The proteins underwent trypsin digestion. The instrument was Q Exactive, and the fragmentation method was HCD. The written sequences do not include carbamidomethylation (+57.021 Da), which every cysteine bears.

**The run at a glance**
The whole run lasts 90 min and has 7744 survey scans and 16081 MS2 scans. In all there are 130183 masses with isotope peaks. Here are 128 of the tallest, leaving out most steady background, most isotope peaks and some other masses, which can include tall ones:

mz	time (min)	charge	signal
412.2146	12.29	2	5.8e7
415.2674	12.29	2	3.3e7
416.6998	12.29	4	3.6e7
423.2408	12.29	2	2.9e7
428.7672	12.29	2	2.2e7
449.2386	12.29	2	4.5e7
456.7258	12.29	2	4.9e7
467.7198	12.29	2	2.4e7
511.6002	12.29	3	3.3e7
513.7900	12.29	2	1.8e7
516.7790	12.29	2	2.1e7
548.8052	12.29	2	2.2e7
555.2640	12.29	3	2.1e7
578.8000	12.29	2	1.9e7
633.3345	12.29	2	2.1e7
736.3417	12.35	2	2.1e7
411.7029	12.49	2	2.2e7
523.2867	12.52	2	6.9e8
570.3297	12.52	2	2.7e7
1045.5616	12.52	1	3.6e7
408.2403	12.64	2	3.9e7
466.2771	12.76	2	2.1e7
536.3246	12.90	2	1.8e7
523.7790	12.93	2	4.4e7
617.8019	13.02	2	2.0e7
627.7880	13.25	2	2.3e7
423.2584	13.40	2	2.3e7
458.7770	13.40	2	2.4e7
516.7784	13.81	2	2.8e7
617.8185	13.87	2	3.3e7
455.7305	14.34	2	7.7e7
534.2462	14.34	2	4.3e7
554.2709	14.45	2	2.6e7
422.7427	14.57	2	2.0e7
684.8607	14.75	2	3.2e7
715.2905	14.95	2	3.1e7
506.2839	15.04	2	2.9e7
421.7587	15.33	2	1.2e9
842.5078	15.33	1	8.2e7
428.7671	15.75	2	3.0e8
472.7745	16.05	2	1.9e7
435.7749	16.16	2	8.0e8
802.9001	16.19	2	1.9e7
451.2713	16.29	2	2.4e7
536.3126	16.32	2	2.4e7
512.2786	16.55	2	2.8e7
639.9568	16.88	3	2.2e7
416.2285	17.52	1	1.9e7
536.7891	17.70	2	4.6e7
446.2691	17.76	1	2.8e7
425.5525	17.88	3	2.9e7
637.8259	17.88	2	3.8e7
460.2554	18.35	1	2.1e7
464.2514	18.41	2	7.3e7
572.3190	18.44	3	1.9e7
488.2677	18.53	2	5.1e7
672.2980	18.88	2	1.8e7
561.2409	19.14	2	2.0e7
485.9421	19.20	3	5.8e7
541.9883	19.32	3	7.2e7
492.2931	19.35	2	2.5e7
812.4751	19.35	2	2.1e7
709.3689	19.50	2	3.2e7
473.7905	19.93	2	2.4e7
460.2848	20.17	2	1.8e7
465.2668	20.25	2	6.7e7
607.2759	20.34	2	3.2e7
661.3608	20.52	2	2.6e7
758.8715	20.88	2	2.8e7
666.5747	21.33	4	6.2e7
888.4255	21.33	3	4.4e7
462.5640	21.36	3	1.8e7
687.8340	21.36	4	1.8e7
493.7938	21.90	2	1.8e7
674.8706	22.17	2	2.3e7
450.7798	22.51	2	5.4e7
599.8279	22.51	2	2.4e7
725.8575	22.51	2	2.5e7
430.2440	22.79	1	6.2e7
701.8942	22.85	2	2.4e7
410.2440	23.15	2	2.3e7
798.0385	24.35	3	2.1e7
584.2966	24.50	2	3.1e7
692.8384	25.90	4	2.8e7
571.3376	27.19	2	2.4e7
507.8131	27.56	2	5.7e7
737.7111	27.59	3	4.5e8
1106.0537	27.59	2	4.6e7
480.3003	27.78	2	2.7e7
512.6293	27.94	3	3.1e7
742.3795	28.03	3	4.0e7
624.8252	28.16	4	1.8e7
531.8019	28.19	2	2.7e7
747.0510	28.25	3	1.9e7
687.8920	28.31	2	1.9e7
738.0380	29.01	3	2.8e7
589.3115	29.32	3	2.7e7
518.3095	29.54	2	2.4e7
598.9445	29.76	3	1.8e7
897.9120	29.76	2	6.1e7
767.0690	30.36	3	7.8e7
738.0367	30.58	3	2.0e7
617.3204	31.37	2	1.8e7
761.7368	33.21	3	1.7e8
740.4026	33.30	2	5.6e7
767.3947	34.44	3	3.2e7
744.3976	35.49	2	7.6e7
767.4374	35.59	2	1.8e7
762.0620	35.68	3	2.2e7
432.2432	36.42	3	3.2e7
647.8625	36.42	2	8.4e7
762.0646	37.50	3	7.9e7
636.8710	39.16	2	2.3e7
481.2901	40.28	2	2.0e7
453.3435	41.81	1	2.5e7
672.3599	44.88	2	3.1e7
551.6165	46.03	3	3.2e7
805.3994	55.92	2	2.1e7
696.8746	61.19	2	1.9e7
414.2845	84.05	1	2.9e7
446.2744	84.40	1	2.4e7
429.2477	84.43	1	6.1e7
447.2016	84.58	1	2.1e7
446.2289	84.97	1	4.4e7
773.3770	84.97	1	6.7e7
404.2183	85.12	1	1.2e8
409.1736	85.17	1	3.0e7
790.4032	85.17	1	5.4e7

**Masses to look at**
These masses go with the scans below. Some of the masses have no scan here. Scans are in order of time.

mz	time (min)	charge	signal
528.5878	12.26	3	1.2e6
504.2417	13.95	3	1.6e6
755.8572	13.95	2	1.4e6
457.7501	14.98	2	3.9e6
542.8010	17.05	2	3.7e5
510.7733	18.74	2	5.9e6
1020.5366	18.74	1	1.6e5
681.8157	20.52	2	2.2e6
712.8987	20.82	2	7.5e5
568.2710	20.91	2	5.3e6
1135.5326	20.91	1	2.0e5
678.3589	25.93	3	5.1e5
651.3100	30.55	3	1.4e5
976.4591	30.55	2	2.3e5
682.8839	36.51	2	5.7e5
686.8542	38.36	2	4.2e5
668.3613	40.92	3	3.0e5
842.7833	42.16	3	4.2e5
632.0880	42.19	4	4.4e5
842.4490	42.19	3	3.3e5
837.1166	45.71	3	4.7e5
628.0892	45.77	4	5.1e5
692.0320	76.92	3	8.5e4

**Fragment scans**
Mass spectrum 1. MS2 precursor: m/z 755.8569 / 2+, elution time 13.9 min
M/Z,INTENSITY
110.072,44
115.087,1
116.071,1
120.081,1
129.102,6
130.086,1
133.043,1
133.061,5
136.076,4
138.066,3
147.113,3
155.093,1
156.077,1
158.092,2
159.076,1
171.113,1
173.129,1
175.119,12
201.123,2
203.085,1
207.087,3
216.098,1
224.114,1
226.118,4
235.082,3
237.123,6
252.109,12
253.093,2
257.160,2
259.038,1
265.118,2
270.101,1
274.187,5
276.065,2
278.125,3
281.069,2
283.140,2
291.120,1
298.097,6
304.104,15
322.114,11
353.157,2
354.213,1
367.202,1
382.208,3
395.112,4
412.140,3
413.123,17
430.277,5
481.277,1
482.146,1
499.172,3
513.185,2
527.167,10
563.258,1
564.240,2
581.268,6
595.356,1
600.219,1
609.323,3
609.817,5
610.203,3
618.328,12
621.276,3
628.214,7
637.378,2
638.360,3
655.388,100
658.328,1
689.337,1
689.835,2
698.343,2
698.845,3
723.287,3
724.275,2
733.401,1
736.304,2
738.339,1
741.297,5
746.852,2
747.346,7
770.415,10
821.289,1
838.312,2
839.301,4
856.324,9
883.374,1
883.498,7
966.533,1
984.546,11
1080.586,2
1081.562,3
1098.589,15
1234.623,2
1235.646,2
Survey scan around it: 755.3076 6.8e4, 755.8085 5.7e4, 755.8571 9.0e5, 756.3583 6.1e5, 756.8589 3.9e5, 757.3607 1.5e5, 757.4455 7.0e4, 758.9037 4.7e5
Peak identities: 175.119 -> y1 | 274.187 -> y2 | 430.277 -> y4 | 655.388 -> y6 | 770.415 -> y7 | 883.498 -> y8 | 984.546 -> y9 | 1098.589 -> y10 | 1235.646 -> y11 | 618.328 -> y11 2+ | 698.343 -> y12 2+ | 276.065 -> b2 | 413.123 -> b3 | 527.167 -> b4 | 628.214 -> b5 | 741.297 -> b6 | 856.324 -> b7 | 158.092 -> y1-NH3 | 257.160 -> y2-NH3 | 638.360 -> y6-NH3 | 966.533 -> y9-H2O | 1080.586 -> y10-H2O | 1081.562 -> y10-NH3 | 609.323 -> y11-H2O 2+ | 609.817 -> y11-NH3 2+ | 689.337 -> y12-H2O 2+ | 689.835 -> y12-NH3 2+ | 395.112 -> b3-H2O | 610.203 -> b5-H2O | 723.287 -> b6-H2O | 724.275 -> b6-NH3 | 838.312 -> b7-H2O | 839.301 -> b7-NH3 | 499.172 -> a4 | 600.219 -> a5 | 746.852 -> precursor-H2O 2+ | 747.346 -> precursor-NH3 2+ | 216.098 -> internal NT | 224.114 -> internal HN-CO | 226.118 -> internal PQ | 252.109 -> internal HN | 270.101 -> internal CH-CO | 283.140 -> internal PQG | 298.097 -> internal CH | 353.157 -> internal HNT | 382.208 -> internal PQGV | 412.140 -> internal CHN | 481.277 -> internal PQGVV | 513.185 -> internal CHNT | 110.072 -> H immonium | 133.043 -> C(cam) immonium | 698.845 -> y12 2+ isotope
Matches:
#1 DCHNTLDPQGVVR 99%

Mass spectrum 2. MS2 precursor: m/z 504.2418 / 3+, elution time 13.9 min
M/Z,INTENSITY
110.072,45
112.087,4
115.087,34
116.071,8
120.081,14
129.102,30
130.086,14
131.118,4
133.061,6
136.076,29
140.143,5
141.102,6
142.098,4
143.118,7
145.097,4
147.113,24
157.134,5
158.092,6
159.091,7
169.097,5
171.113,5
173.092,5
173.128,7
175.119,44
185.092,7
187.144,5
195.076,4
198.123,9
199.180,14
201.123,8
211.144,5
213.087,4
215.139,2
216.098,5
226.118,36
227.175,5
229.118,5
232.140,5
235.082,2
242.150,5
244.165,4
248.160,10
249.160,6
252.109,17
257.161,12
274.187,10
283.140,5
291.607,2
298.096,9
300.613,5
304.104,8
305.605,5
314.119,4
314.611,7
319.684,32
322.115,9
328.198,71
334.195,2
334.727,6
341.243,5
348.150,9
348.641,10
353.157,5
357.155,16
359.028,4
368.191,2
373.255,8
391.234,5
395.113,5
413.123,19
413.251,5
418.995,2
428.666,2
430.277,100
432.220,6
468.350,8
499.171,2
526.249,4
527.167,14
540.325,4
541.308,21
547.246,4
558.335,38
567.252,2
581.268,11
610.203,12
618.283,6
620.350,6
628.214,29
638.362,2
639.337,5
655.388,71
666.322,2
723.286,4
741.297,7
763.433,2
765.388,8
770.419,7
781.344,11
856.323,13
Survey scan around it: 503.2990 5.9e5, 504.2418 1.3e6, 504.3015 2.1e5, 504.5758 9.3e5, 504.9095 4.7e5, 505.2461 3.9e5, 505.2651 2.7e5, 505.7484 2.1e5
Same neutral mass as scan 1, at another charge and at about the same time. Recurring here: scan 1's b5, b6, b7, y1, y2, y4, y6 and y7.
Peak identities: 175.119 -> y1 | 274.187 -> y2 | 373.255 -> y3 | 430.277 -> y4 | 558.335 -> y5 | 655.388 -> y6 | 328.198 -> y6 2+ | 770.419 -> y7 | 413.123 -> b3 | 527.167 -> b4 | 628.214 -> b5 | 314.611 -> b5 2+ | 741.297 -> b6 | 856.323 -> b7 | 428.666 -> b7 2+ | 158.092 -> y1-NH3 | 257.161 -> y2-NH3 | 413.251 -> y4-NH3 | 541.308 -> y5-NH3 | 638.362 -> y6-NH3 | 319.684 -> y6-NH3 2+ | 395.113 -> b3-H2O | 610.203 -> b5-H2O | 305.605 -> b5-H2O 2+ | 723.286 -> b6-H2O | 499.171 -> a4 | 185.092 -> internal DP-CO | 187.144 -> internal TL-CO | 198.123 -> internal PQ-CO | 201.123 -> internal LD-CO | 213.087 -> internal DP | 215.139 -> internal TL | 216.098 -> internal NT | 226.118 -> internal PQ | 229.118 -> internal LD | 252.109 -> internal HN | 283.140 -> internal PQG | 298.096 -> internal CH | 353.157 -> internal HNT | 110.072 -> H immonium | 112.087 -> R-NH3 immonium
Matches:
#1 DCHNTLDPQGVVR 99%

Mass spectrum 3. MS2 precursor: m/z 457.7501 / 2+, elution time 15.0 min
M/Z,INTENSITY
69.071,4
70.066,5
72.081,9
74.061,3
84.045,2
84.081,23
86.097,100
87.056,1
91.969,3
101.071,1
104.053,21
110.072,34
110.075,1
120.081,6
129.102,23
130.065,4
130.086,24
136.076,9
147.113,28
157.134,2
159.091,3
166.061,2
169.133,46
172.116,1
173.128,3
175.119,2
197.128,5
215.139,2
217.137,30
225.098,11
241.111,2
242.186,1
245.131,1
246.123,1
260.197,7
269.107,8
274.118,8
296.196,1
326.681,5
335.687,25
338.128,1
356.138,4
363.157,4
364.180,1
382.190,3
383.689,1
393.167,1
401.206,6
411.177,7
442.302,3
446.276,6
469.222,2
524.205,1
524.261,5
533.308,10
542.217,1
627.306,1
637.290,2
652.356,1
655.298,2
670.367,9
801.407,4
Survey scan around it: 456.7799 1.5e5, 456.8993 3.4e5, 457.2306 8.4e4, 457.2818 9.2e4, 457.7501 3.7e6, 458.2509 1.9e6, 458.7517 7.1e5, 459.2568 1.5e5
Peak identities: 147.113 -> y1 | 260.197 -> y2 | 446.276 -> y3 | 533.308 -> y4 | 670.367 -> y5 | 335.687 -> y5 2+ | 801.407 -> y6 | 401.206 -> y6 2+ | 245.131 -> b2 | 382.190 -> b3 | 469.222 -> b4 | 655.298 -> b5 | 129.102 -> y1-H2O | 130.086 -> y1-NH3 | 242.186 -> y2-H2O | 652.356 -> y5-H2O | 326.681 -> y5-H2O 2+ | 364.180 -> b3-H2O | 637.290 -> b5-H2O | 217.137 -> a2 | 627.306 -> a5 | 225.098 -> internal HS | 241.111 -> internal MH-CO | 246.123 -> internal SW-CO | 269.107 -> internal MH | 274.118 -> internal SW | 338.128 -> internal MHS-H2O | 356.138 -> internal MHS | 393.167 -> internal HSW-H2O | 411.177 -> internal HSW | 524.261 -> internal HSWL | 542.217 -> internal MHSW | 84.081 -> K-NH3 immonium | 86.097 -> L/I immonium | 104.053 -> M immonium | 110.072 -> H immonium | 159.091 -> W immonium
Matches:
#1 IMHSWLK 99%

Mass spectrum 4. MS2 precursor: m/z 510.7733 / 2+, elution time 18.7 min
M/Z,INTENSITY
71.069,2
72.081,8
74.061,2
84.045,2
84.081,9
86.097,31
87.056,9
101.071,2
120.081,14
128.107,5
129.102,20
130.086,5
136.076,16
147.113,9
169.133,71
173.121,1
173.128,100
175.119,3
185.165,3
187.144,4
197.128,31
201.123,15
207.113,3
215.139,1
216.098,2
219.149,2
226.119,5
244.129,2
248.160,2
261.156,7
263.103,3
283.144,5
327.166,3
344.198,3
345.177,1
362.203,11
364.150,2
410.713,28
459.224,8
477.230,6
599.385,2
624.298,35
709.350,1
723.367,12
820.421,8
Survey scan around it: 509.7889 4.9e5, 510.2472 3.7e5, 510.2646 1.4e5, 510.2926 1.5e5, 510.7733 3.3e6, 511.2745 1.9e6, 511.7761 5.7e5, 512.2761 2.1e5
Peak identities: 147.113 -> y1 | 261.156 -> y2 | 362.203 -> y3 | 477.230 -> y4 | 624.298 -> y5 | 723.367 -> y6 | 820.421 -> y7 | 410.713 -> y7 2+ | 201.123 -> b2 | 129.102 -> y1-H2O | 130.086 -> y1-NH3 | 244.129 -> y2-NH3 | 345.177 -> y3-NH3 | 459.224 -> y4-H2O | 173.128 -> a2 | 169.133 -> internal PV-CO | 197.128 -> internal PV | 216.098 -> internal TN | 263.103 -> internal FD | 344.198 -> internal PVF | 364.150 -> internal FDT | 72.081 -> V immonium | 74.061 -> T immonium | 84.081 -> K-NH3 immonium | 86.097 -> L/I immonium | 87.056 -> N immonium | 120.081 -> F immonium
Matches:
#1 SIPVFDTNK 99%

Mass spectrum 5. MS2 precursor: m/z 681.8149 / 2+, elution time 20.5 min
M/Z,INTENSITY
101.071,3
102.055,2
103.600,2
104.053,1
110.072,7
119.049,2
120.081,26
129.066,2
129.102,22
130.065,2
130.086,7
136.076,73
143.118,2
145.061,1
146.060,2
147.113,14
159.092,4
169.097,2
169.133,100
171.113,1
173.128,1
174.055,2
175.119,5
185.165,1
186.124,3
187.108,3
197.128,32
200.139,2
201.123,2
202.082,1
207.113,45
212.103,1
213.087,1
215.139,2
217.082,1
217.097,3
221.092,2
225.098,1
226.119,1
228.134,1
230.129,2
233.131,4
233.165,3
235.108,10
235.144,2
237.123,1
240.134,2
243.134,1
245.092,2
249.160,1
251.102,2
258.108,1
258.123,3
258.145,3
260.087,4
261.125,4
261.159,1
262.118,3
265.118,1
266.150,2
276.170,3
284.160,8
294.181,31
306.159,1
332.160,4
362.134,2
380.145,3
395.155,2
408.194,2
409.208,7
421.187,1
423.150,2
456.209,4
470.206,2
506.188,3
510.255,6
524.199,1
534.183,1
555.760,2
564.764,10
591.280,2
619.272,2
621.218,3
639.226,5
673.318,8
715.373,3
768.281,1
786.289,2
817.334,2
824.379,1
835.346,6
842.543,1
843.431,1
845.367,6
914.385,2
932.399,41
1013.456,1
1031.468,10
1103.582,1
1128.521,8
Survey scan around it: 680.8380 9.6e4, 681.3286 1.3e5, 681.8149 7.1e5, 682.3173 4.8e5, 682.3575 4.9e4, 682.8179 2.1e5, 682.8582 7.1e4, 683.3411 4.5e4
Peak identities: 147.113 -> y1 | 294.181 -> y2 | 409.208 -> y3 | 510.255 -> y4 | 673.318 -> y5 | 845.367 -> y7 | 932.399 -> y8 | 1031.468 -> y9 | 1128.521 -> y10 | 564.764 -> y10 2+ | 235.108 -> b2 | 332.160 -> b3 | 129.102 -> y1-H2O | 130.086 -> y1-NH3 | 276.170 -> y2-H2O | 914.385 -> y8-H2O | 1013.456 -> y9-H2O | 555.760 -> y10-H2O 2+ | 217.097 -> b2-H2O | 207.113 -> a2 | 145.061 -> internal SG | 169.097 -> internal VS-H2O | 169.133 -> internal PV-CO | 187.108 -> internal VS | 197.128 -> internal PV | 217.082 -> internal TD | 237.123 -> internal YT-CO | 260.087 -> internal SGD | 261.125 -> internal YP | 265.118 -> internal YT | 266.150 -> internal PVS-H2O | 284.160 -> internal PVS | 362.134 -> internal DYT-H2O | 380.145 -> internal DYT | 423.150 -> internal SGDY | 456.209 -> internal PVSGD | 619.272 -> internal PVSGDY | 120.081 -> F immonium | 136.076 -> Y immonium
Matches:
#1 AYPVSGDYTDFK 99%

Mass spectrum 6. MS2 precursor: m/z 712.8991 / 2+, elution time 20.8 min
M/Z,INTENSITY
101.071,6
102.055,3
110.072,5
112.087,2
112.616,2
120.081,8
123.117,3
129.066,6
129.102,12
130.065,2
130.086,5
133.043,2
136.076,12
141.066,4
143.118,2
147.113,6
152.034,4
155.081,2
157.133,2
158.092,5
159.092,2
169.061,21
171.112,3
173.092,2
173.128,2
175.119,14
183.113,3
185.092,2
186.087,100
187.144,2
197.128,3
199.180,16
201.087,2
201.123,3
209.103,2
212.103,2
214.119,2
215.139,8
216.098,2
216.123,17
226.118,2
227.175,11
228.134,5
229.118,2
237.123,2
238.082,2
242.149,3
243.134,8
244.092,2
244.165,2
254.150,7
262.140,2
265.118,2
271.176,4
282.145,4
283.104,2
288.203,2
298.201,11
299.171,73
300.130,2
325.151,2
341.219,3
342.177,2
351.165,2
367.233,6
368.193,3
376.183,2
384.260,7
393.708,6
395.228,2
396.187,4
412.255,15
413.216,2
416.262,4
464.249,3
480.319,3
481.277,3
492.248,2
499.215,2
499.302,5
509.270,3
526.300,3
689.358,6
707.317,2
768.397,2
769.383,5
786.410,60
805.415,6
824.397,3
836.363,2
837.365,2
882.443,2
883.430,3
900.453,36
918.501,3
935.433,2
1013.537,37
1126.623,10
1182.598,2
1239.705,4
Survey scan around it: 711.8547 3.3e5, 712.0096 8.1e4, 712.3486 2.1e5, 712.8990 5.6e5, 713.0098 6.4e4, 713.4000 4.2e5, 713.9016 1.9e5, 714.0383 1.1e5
Peak identities: 175.119 -> y1 | 288.203 -> y2 | 416.262 -> y3 | 689.358 -> y6 | 786.410 -> y7 | 393.708 -> y7 2+ | 900.453 -> y8 | 1013.537 -> y9 | 1126.623 -> y10 | 1239.705 -> y11 | 186.087 -> b2 | 299.171 -> b3 | 412.255 -> b4 | 768.397 -> y7-H2O | 769.383 -> y7-NH3 | 882.443 -> y8-H2O | 883.430 -> y8-NH3 | 169.061 -> b2-NH3 | 282.145 -> b3-NH3 | 395.228 -> b4-NH3 | 158.092 -> a2 | 271.176 -> a3 | 384.260 -> a4 | 155.081 -> internal PG | 199.180 -> internal LI-CO | 212.103 -> internal NP | 227.175 -> internal LI | 228.134 -> internal IN | 242.149 -> internal QL | 341.219 -> internal IIN | 499.215 -> internal PGSEQ | 101.071 -> Q immonium | 102.055 -> E immonium | 112.087 -> R-NH3 immonium
Matches:
#1 GQLIINPGSEQIR 99%

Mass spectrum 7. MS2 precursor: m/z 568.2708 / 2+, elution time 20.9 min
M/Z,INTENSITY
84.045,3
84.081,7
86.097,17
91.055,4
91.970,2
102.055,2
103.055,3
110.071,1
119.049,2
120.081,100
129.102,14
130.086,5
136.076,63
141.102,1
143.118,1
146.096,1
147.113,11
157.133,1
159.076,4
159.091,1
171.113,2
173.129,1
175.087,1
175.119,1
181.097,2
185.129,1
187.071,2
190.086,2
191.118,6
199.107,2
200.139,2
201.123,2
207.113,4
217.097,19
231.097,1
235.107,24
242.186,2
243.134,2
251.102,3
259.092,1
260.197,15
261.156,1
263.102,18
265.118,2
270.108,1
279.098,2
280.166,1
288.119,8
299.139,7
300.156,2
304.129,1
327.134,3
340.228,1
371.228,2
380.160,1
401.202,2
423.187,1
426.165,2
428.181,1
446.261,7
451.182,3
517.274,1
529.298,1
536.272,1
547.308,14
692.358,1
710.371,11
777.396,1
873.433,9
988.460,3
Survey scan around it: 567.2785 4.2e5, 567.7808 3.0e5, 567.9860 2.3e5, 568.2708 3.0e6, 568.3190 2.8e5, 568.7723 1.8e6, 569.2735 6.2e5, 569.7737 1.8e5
Peak identities: 147.113 -> y1 | 260.197 -> y2 | 446.261 -> y4 | 547.308 -> y5 | 710.371 -> y6 | 873.433 -> y7 | 988.460 -> y8 | 263.102 -> b2 | 426.165 -> b3 | 129.102 -> y1-H2O | 130.086 -> y1-NH3 | 242.186 -> y2-H2O | 371.228 -> y3-H2O | 529.298 -> y5-H2O | 692.358 -> y6-H2O | 235.107 -> a2 | 159.076 -> internal TG | 187.071 -> internal GE | 243.134 -> internal EL | 251.102 -> internal DY-CO | 265.118 -> internal YT | 270.108 -> internal TGE-H2O | 279.098 -> internal DY | 288.119 -> internal TGE | 299.139 -> internal YY-CO | 300.156 -> internal GEL | 327.134 -> internal YY | 401.202 -> internal TGEL | 428.181 -> internal YYT | 451.182 -> internal YTGE | 84.045 -> E-H2O immonium | 84.081 -> K-NH3 immonium | 86.097 -> L/I immonium | 102.055 -> E immonium | 120.081 -> F immonium | 136.076 -> Y immonium
Matches:
#1 FDYYTGELK 99%

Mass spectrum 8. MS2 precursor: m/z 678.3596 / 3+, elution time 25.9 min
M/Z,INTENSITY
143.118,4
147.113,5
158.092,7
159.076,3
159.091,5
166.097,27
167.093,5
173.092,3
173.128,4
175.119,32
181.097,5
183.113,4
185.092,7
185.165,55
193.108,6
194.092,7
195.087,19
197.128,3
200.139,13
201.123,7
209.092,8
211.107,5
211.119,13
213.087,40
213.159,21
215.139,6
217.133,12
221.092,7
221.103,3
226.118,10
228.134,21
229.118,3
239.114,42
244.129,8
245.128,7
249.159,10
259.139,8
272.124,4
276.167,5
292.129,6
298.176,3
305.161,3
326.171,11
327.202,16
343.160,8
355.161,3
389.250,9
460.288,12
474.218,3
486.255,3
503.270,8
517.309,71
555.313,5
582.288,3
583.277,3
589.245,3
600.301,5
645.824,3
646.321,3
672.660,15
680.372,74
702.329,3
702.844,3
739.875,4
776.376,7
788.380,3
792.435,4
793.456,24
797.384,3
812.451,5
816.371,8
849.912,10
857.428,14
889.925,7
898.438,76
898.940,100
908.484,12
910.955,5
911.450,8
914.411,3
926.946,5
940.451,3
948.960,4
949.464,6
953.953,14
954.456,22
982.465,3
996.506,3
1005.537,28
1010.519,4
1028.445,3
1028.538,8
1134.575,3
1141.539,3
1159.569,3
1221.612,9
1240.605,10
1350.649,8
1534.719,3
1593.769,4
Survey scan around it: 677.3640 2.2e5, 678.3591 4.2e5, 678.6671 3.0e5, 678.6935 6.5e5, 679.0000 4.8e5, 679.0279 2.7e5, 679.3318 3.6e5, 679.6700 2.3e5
Peak identities: 175.119 -> y1 | 276.167 -> y2 | 389.250 -> y3 | 460.288 -> y4 | 517.309 -> y5 | 680.372 -> y6 | 793.456 -> y7 | 908.484 -> y8 | 1005.537 -> y9 | 503.270 -> y9 2+ | 1134.575 -> y10 | 1221.612 -> y11 | 1350.649 -> y12 | 739.875 -> y13 2+ | 1593.769 -> y14 | 797.384 -> y14 2+ | 910.955 -> y16 2+ | 213.159 -> b2 | 327.202 -> b3 | 555.313 -> b5 | 812.451 -> b7 | 1240.605 -> b11 | 158.092 -> y1-NH3 | 259.139 -> y2-NH3 | 788.380 -> y14-H2O 2+ | 1010.519 -> b9-H2O | 185.165 -> a2 | 292.129 -> internal YGA | 326.171 -> internal PDI | 343.160 -> internal NLD | 474.218 -> internal KESE | 486.255 -> internal LDKE | 911.450 -> y16 2+ isotope
Matches:
#1 VINLDKESEPDIYGAITR 99%

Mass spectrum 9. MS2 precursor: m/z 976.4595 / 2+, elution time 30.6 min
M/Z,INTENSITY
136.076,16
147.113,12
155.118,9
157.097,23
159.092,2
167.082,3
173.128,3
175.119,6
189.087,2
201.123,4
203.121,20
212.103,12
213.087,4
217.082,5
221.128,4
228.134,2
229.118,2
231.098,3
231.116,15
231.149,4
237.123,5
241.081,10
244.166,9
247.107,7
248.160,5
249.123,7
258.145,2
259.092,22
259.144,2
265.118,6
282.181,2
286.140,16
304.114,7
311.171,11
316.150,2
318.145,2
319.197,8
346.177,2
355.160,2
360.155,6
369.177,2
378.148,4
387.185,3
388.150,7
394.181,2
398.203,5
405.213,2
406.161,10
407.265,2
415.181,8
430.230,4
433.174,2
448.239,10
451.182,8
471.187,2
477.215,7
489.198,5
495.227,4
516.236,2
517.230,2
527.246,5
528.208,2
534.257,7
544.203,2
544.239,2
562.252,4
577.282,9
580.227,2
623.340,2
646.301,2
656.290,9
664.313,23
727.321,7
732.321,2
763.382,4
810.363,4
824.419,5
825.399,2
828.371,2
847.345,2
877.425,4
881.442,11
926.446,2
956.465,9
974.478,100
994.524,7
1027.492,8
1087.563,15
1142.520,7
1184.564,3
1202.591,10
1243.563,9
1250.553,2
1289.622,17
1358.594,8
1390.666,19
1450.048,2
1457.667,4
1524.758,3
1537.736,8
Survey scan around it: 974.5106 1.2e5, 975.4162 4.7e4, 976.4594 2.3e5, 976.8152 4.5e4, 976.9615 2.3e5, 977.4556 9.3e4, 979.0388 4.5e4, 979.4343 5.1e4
Peak identities: 147.113 -> y1 | 248.160 -> y2 | 319.197 -> y3 | 448.239 -> y4 | 577.282 -> y5 | 664.313 -> y6 | 763.382 -> y7 | 877.425 -> y8 | 974.478 -> y9 | 1087.563 -> y10 | 1202.591 -> y11 | 1289.622 -> y12 | 1390.666 -> y13 | 1537.736 -> y14 | 157.097 -> b2 | 286.140 -> b3 | 415.181 -> b4 | 562.252 -> b5 | 430.230 -> y4-H2O | 646.301 -> y6-H2O | 956.465 -> y9-H2O | 544.239 -> b5-H2O | 732.321 -> b7-H2O | 847.345 -> b8-H2O | 258.145 -> a3 | 387.185 -> a4 | 534.257 -> a5 | 189.087 -> internal TS | 201.123 -> internal VE-CO | 212.103 -> internal PN | 217.082 -> internal SE | 221.128 -> internal FT-CO | 229.118 -> internal VE | 231.098 -> internal EE-CO | 241.081 -> internal EE-H2O | 249.123 -> internal FT | 259.092 -> internal EE | 304.114 -> internal TSD | 311.171 -> internal PNV | 316.150 -> internal SDI | 388.150 -> internal EEF-H2O | 398.203 -> internal PNVS | 406.161 -> internal EEF | 451.182 -> internal FTSD | 527.246 -> internal PNVSE | 656.290 -> internal PNVSEE
Matches:
#1 GVEEFTSDIPNVSEEATK 99%

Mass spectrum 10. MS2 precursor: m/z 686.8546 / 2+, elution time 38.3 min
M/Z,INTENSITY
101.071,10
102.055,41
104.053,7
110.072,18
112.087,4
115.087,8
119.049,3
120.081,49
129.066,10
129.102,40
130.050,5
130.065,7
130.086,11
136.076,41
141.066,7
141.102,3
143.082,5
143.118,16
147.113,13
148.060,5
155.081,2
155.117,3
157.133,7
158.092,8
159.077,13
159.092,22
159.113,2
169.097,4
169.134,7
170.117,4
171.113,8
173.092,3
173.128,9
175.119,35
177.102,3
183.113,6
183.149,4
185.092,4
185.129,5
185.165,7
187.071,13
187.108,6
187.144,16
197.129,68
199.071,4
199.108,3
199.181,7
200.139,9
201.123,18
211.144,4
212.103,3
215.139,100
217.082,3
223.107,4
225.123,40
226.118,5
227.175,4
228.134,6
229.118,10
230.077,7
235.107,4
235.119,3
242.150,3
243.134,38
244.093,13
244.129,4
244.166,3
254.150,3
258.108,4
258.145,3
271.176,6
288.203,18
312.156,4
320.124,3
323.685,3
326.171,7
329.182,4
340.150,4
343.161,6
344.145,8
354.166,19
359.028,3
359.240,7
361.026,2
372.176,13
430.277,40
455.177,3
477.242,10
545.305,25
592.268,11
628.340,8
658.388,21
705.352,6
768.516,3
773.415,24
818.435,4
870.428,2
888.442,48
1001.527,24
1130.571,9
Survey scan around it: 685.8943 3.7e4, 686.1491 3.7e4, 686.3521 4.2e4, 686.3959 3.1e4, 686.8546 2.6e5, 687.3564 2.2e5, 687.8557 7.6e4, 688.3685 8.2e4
Peak identities: 175.119 -> y1 | 288.203 -> y2 | 359.240 -> y3 | 430.277 -> y4 | 545.305 -> y5 | 658.388 -> y6 | 773.415 -> y7 | 888.442 -> y8 | 1001.527 -> y9 | 1130.571 -> y10 | 243.134 -> b2 | 372.176 -> b3 | 158.092 -> y1-NH3 | 271.176 -> y2-NH3 | 870.428 -> y8-H2O | 225.123 -> b2-H2O | 354.166 -> b3-H2O | 102.055 -> a1 | 215.139 -> a2 | 115.087 -> internal AA-CO | 143.082 -> internal AA | 157.133 -> internal AL-CO | 159.077 -> internal DA-CO | 185.129 -> internal AL | 187.071 -> internal DA | 201.123 -> internal ID-CO | 229.118 -> internal ID | 258.108 -> internal DAA | 344.145 -> internal IDD | 112.087 -> R-NH3 immonium
Matches:
#1 ELEIDDIDAALR 99%

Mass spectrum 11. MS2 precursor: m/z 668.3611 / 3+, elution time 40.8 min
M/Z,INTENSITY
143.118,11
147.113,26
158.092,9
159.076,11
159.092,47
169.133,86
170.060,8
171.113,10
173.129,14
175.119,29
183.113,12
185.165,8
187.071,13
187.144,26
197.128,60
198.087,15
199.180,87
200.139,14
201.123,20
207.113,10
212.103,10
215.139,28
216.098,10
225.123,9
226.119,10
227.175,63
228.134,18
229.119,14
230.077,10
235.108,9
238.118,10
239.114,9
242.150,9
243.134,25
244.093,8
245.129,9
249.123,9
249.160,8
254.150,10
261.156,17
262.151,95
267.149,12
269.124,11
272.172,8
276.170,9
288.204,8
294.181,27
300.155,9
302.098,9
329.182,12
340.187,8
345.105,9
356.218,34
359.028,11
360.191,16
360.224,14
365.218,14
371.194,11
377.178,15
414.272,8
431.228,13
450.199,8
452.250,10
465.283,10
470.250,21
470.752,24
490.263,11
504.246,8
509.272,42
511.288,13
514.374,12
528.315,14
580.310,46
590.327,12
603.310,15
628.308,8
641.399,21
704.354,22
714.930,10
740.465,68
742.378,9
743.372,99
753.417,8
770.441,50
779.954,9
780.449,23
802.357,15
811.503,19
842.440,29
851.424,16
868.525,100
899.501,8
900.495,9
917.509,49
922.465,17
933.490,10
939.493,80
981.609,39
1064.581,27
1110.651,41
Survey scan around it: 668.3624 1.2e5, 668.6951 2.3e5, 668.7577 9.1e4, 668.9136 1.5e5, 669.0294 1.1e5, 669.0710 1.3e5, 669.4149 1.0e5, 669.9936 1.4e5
Peak identities: 147.113 -> y1 | 294.181 -> y2 | 365.218 -> y3 | 183.113 -> y3 2+ | 452.250 -> y4 | 509.272 -> y5 | 580.310 -> y6 | 743.372 -> y7 | 842.440 -> y8 | 939.493 -> y9 | 470.250 -> y9 2+ | 200.139 -> b2 | 414.272 -> b4 | 528.315 -> b5 | 641.399 -> b6 | 770.441 -> b7 | 917.509 -> b8 | 1064.581 -> b9 | 276.170 -> y2-H2O | 922.465 -> y9-NH3 | 511.288 -> b5-NH3 | 753.417 -> b7-NH3 | 899.501 -> b8-H2O | 198.087 -> internal AGS-H2O | 216.098 -> internal AGS | 329.182 -> internal TLN | 360.191 -> internal PVY | 431.228 -> internal PVYA | 504.246 -> internal NLEF | 470.752 -> y9 2+ isotope
Matches:
#1 KATLNLEFFPVYAGSAFK 99%

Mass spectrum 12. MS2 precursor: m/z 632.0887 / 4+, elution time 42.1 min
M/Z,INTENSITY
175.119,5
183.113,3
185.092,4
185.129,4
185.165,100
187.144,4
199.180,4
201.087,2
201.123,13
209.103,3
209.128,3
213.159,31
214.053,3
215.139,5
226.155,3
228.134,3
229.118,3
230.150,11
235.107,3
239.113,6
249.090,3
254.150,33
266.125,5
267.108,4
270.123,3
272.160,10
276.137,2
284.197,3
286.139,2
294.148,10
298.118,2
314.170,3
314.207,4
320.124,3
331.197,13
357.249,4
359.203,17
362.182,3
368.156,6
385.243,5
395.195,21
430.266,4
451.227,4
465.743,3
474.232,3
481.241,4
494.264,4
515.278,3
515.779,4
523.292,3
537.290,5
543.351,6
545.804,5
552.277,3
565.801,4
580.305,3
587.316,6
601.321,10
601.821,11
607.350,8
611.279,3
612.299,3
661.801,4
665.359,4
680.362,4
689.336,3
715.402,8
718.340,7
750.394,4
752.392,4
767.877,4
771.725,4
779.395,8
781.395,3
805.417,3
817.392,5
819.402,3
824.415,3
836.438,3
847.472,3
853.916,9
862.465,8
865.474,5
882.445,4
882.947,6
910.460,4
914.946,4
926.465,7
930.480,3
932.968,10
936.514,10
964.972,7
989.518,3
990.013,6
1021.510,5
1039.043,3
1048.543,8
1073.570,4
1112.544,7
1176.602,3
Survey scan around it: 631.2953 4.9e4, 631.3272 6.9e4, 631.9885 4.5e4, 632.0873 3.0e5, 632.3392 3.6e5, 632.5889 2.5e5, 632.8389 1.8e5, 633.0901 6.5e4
Peak identities: 294.148 -> y2 | 395.195 -> y3 | 494.264 -> y4 | 607.350 -> y5 | 779.395 -> y7 | 926.465 -> y8 | 1112.544 -> y9 | 689.336 -> y11 2+ | 781.395 -> y13 2+ | 964.972 -> y16 2+ | 1021.510 -> y17 2+ | 771.725 -> y20 3+ | 213.159 -> b2 | 284.197 -> b3 | 385.243 -> b4 | 230.150 -> y2-CH4SO | 276.137 -> y2-H2O | 331.197 -> y3-CH4SO | 430.266 -> y4-CH4SO | 543.351 -> y5-CH4SO | 715.402 -> y7-CH4SO | 862.465 -> y8-CH4SO | 1048.543 -> y9-CH4SO | 1176.602 -> y10-CH4SO | 932.968 -> y16-CH4SO 2+ | 989.518 -> y17-CH4SO 2+ | 185.165 -> a2 | 357.249 -> a4 | 254.150 -> internal VAT-H2O | 272.160 -> internal VAT | 286.139 -> internal GDL | 314.170 -> internal ELA | 314.207 -> internal TVI | 320.124 -> internal FGD | 368.156 -> internal THE | 451.227 -> internal HELA | 481.241 -> internal ITHE | 990.013 -> y17-CH4SO 2+ isotope
Matches:
#1 LVATVITHELAHQWFGDLVTM(ox)K 99%

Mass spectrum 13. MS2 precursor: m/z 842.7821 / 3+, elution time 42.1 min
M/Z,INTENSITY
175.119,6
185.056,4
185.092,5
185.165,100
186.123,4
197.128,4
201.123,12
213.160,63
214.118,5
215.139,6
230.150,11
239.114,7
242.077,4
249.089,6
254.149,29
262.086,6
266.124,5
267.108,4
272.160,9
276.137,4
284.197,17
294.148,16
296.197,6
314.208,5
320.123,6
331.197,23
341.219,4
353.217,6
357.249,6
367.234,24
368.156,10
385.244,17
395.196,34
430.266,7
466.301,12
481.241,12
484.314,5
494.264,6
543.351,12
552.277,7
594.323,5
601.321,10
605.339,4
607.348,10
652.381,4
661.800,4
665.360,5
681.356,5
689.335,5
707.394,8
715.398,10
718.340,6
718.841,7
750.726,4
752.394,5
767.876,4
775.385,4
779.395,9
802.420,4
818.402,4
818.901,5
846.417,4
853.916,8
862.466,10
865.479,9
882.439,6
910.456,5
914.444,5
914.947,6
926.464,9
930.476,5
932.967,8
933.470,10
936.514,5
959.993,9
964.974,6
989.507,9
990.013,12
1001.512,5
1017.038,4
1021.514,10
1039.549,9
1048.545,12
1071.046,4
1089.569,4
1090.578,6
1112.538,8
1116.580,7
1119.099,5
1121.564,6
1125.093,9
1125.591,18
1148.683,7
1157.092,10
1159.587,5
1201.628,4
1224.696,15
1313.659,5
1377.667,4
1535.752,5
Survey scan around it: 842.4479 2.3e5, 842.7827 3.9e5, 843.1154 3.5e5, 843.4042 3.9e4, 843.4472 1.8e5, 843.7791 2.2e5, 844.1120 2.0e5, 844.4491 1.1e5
Peak identities: 294.148 -> y2 | 395.196 -> y3 | 494.264 -> y4 | 607.348 -> y5 | 779.395 -> y7 | 926.464 -> y8 | 1112.538 -> y9 | 1377.667 -> y11 | 689.335 -> y11 2+ | 914.444 -> y15 2+ | 964.974 -> y16 2+ | 1021.514 -> y17 2+ | 1071.046 -> y18 2+ | 1121.564 -> y19 2+ | 1157.092 -> y20 2+ | 213.160 -> b2 | 284.197 -> b3 | 385.244 -> b4 | 484.314 -> b5 | 707.394 -> b13 2+ | 959.993 -> b17 2+ | 230.150 -> y2-CH4SO | 276.137 -> y2-H2O | 331.197 -> y3-CH4SO | 430.266 -> y4-CH4SO | 543.351 -> y5-CH4SO | 715.398 -> y7-CH4SO | 862.466 -> y8-CH4SO | 1048.545 -> y9-CH4SO | 1313.659 -> y11-CH4SO | 932.967 -> y16-CH4SO 2+ | 989.507 -> y17-CH4SO 2+ | 1089.569 -> y19-CH4SO 2+ | 1125.093 -> y20-CH4SO 2+ | 367.234 -> b4-H2O | 466.301 -> b5-H2O | 185.165 -> a2 | 357.249 -> a4 | 197.128 -> internal IT-H2O | 201.123 -> internal TV | 215.139 -> internal IT | 239.114 -> internal TH | 249.089 -> internal TM(ox) | 254.149 -> internal VAT-H2O | 266.124 -> internal HQ | 267.108 -> internal HE | 272.160 -> internal VAT | 296.197 -> internal TVI-H2O | 314.208 -> internal TVI | 320.123 -> internal FGD | 368.156 -> internal THE | 481.241 -> internal ITHE | 914.947 -> y15 2+ isotope | 933.470 -> y16-CH4SO 2+ isotope | 990.013 -> y17-CH4SO 2+ isotope | 1125.591 -> y20-CH4SO 2+ isotope
Matches:
#1 LVATVITHELAHQWFGDLVTM(ox)K via the M+1 peak 99%

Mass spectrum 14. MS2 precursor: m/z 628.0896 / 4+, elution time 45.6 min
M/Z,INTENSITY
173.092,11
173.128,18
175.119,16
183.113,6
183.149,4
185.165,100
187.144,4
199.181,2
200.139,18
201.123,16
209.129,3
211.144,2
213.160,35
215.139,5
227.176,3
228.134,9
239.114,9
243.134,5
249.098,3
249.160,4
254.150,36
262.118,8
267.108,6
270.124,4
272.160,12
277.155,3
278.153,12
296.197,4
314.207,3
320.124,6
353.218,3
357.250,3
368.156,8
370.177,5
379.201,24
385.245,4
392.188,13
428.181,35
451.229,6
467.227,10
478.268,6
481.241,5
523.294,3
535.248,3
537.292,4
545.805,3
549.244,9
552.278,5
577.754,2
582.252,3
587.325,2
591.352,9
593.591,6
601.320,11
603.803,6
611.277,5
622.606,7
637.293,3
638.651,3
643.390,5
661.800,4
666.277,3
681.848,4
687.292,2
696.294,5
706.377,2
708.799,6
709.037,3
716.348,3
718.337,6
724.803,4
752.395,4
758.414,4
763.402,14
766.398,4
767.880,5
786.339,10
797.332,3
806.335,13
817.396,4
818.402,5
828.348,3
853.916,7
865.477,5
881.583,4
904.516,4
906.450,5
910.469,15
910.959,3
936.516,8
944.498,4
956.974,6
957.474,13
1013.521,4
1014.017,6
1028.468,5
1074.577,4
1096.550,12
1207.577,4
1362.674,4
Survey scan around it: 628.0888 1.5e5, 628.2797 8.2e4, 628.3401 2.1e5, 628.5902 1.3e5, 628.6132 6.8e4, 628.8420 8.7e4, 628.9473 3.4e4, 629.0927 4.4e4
Relative to scan 12, the neutral mass is about 16.00 Da lighter. The peaks in common include that scan's b2 and b4. Moved by the same mass: scan 12's y2 to 278.153, y3 to 379.201, y4 to 478.268, y5 to 591.352, y7 to 763.402.
Peak identities: 278.153 -> y2 | 379.201 -> y3 | 478.268 -> y4 | 591.352 -> y5 | 706.377 -> y6 | 763.402 -> y7 | 910.469 -> y8 | 1096.550 -> y9 | 906.450 -> y15 2+ | 956.974 -> y16 2+ | 1013.521 -> y17 2+ | 709.037 -> y18 3+ | 766.398 -> y20 3+ | 213.160 -> b2 | 385.245 -> b4 | 1207.577 -> y10-NH3 | 603.803 -> y10-H2O 2+ | 185.165 -> a2 | 357.250 -> a4 | 254.150 -> internal VAT-H2O | 272.160 -> internal VAT | 296.197 -> internal TVI-H2O | 314.207 -> internal TVI | 320.124 -> internal FGD | 368.156 -> internal THE | 451.229 -> internal HELA | 481.241 -> internal ITHE | 957.474 -> y16 2+ isotope | 1014.017 -> y17 2+ isotope
Matches:
#1 LVATVITHELAHQWFGDLVTMK 98%

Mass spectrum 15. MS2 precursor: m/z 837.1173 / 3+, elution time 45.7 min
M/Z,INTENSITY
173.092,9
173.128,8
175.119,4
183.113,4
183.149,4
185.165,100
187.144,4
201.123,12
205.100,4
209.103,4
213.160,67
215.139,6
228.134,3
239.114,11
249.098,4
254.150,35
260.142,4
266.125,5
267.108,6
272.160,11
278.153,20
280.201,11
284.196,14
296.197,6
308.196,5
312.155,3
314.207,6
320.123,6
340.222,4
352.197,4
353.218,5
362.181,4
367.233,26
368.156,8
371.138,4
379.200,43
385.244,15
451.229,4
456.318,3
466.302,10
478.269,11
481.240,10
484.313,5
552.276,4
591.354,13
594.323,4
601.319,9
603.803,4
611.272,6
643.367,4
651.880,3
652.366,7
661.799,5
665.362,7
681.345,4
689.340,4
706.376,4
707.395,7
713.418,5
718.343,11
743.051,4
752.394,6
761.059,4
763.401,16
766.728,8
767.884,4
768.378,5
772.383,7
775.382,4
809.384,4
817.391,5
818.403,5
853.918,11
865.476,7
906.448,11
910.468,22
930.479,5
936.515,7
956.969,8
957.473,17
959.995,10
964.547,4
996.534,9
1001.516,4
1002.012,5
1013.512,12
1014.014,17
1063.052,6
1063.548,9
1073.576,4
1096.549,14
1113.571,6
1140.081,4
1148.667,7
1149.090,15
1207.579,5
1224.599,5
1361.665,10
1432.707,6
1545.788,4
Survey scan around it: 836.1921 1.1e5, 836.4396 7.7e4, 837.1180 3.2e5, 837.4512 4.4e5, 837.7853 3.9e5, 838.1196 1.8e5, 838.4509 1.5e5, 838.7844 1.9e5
The same neutral mass as scan 14, at another charge and at about the same time. The peaks in common include that scan's y5, y6, y7, y8, y9, y15 2+, y16 2+ and y17 2+.
Peak identities: 278.153 -> y2 | 379.200 -> y3 | 478.269 -> y4 | 591.354 -> y5 | 706.376 -> y6 | 763.401 -> y7 | 910.468 -> y8 | 1096.549 -> y9 | 1224.599 -> y10 | 1361.665 -> y11 | 1432.707 -> y12 | 1545.788 -> y13 | 906.448 -> y15 2+ | 956.969 -> y16 2+ | 1013.512 -> y17 2+ | 1063.052 -> y18 2+ | 1113.571 -> y19 2+ | 1149.090 -> y20 2+ | 213.160 -> b2 | 284.196 -> b3 | 385.244 -> b4 | 484.313 -> b5 | 964.547 -> b9 | 1148.667 -> b11 | 643.367 -> b12 2+ | 707.395 -> b13 2+ | 959.995 -> b17 2+ | 260.142 -> y2-H2O | 1207.579 -> y10-NH3 | 603.803 -> y10-H2O 2+ | 1140.081 -> y20-H2O 2+ | 367.233 -> b4-H2O | 466.302 -> b5-H2O | 185.165 -> a2 | 456.318 -> a5 | 173.092 -> internal AT | 173.128 -> internal TV-CO | 183.113 -> internal TV-H2O | 187.144 -> internal IT-CO | 201.123 -> internal TV | 209.103 -> internal AH | 215.139 -> internal IT | 239.114 -> internal TH | 249.098 -> internal HE-H2O | 254.150 -> internal VAT-H2O | 266.125 -> internal HQ | 267.108 -> internal HE | 272.160 -> internal VAT | 296.197 -> internal TVI-H2O | 314.207 -> internal TVI | 320.123 -> internal FGD | 352.197 -> internal ITH | 368.156 -> internal THE | 451.229 -> internal HELA | 481.240 -> internal ITHE | 957.473 -> y16 2+ isotope | 1014.014 -> y17 2+ isotope | 1063.548 -> y18 2+ isotope
Matches:
#1 LVATVITHELAHQWFGDLVTMK 99%

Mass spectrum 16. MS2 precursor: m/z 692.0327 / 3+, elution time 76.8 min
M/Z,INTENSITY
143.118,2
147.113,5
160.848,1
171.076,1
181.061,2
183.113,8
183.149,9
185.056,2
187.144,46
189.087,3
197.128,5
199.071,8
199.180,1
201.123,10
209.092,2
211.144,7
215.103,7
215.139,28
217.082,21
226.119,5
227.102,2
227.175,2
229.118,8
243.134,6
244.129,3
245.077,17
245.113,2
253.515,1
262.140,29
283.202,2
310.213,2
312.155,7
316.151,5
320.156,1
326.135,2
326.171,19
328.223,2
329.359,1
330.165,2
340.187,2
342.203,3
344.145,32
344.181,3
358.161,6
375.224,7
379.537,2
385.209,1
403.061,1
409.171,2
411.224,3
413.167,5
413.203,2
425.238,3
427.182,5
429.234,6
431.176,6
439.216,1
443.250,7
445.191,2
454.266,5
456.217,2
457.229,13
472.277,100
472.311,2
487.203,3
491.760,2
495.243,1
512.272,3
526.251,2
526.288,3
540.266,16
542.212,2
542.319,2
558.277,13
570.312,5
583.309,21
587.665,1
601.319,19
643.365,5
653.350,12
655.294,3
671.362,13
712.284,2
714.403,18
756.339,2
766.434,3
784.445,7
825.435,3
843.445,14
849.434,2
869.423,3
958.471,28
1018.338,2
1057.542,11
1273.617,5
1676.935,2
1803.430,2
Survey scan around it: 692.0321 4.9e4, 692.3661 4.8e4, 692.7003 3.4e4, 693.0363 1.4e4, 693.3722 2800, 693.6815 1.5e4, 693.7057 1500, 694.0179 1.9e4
Peak identities: none made
Matches: no peptide assigned

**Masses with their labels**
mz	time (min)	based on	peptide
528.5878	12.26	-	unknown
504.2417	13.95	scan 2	DCHNTLDPQGVVR
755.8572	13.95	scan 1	DCHNTLDPQGVVR
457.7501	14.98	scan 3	IMHSWLK
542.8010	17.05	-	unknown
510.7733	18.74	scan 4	SIPVFDTNK
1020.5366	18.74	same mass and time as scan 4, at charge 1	SIPVFDTNK
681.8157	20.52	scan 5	AYPVSGDYTDFK
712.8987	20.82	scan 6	GQLIINPGSEQIR
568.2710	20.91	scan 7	FDYYTGELK
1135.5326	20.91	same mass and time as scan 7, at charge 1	FDYYTGELK
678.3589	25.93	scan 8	VINLDKESEPDIYGAITR
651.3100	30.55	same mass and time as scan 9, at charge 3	GVEEFTSDIPNVSEEATK
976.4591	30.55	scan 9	GVEEFTSDIPNVSEEATK
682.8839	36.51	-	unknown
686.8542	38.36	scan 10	ELEIDDIDAALR
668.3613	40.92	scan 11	KATLNLEFFPVYAGSAFK
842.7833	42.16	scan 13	LVATVITHELAHQWFGDLVTM(ox)K via the M+1 peak
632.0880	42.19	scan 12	LVATVITHELAHQWFGDLVTM(ox)K
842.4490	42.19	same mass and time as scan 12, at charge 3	LVATVITHELAHQWFGDLVTM(ox)K
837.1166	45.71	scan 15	LVATVITHELAHQWFGDLVTMK
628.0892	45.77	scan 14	LVATVITHELAHQWFGDLVTMK
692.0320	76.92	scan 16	unknown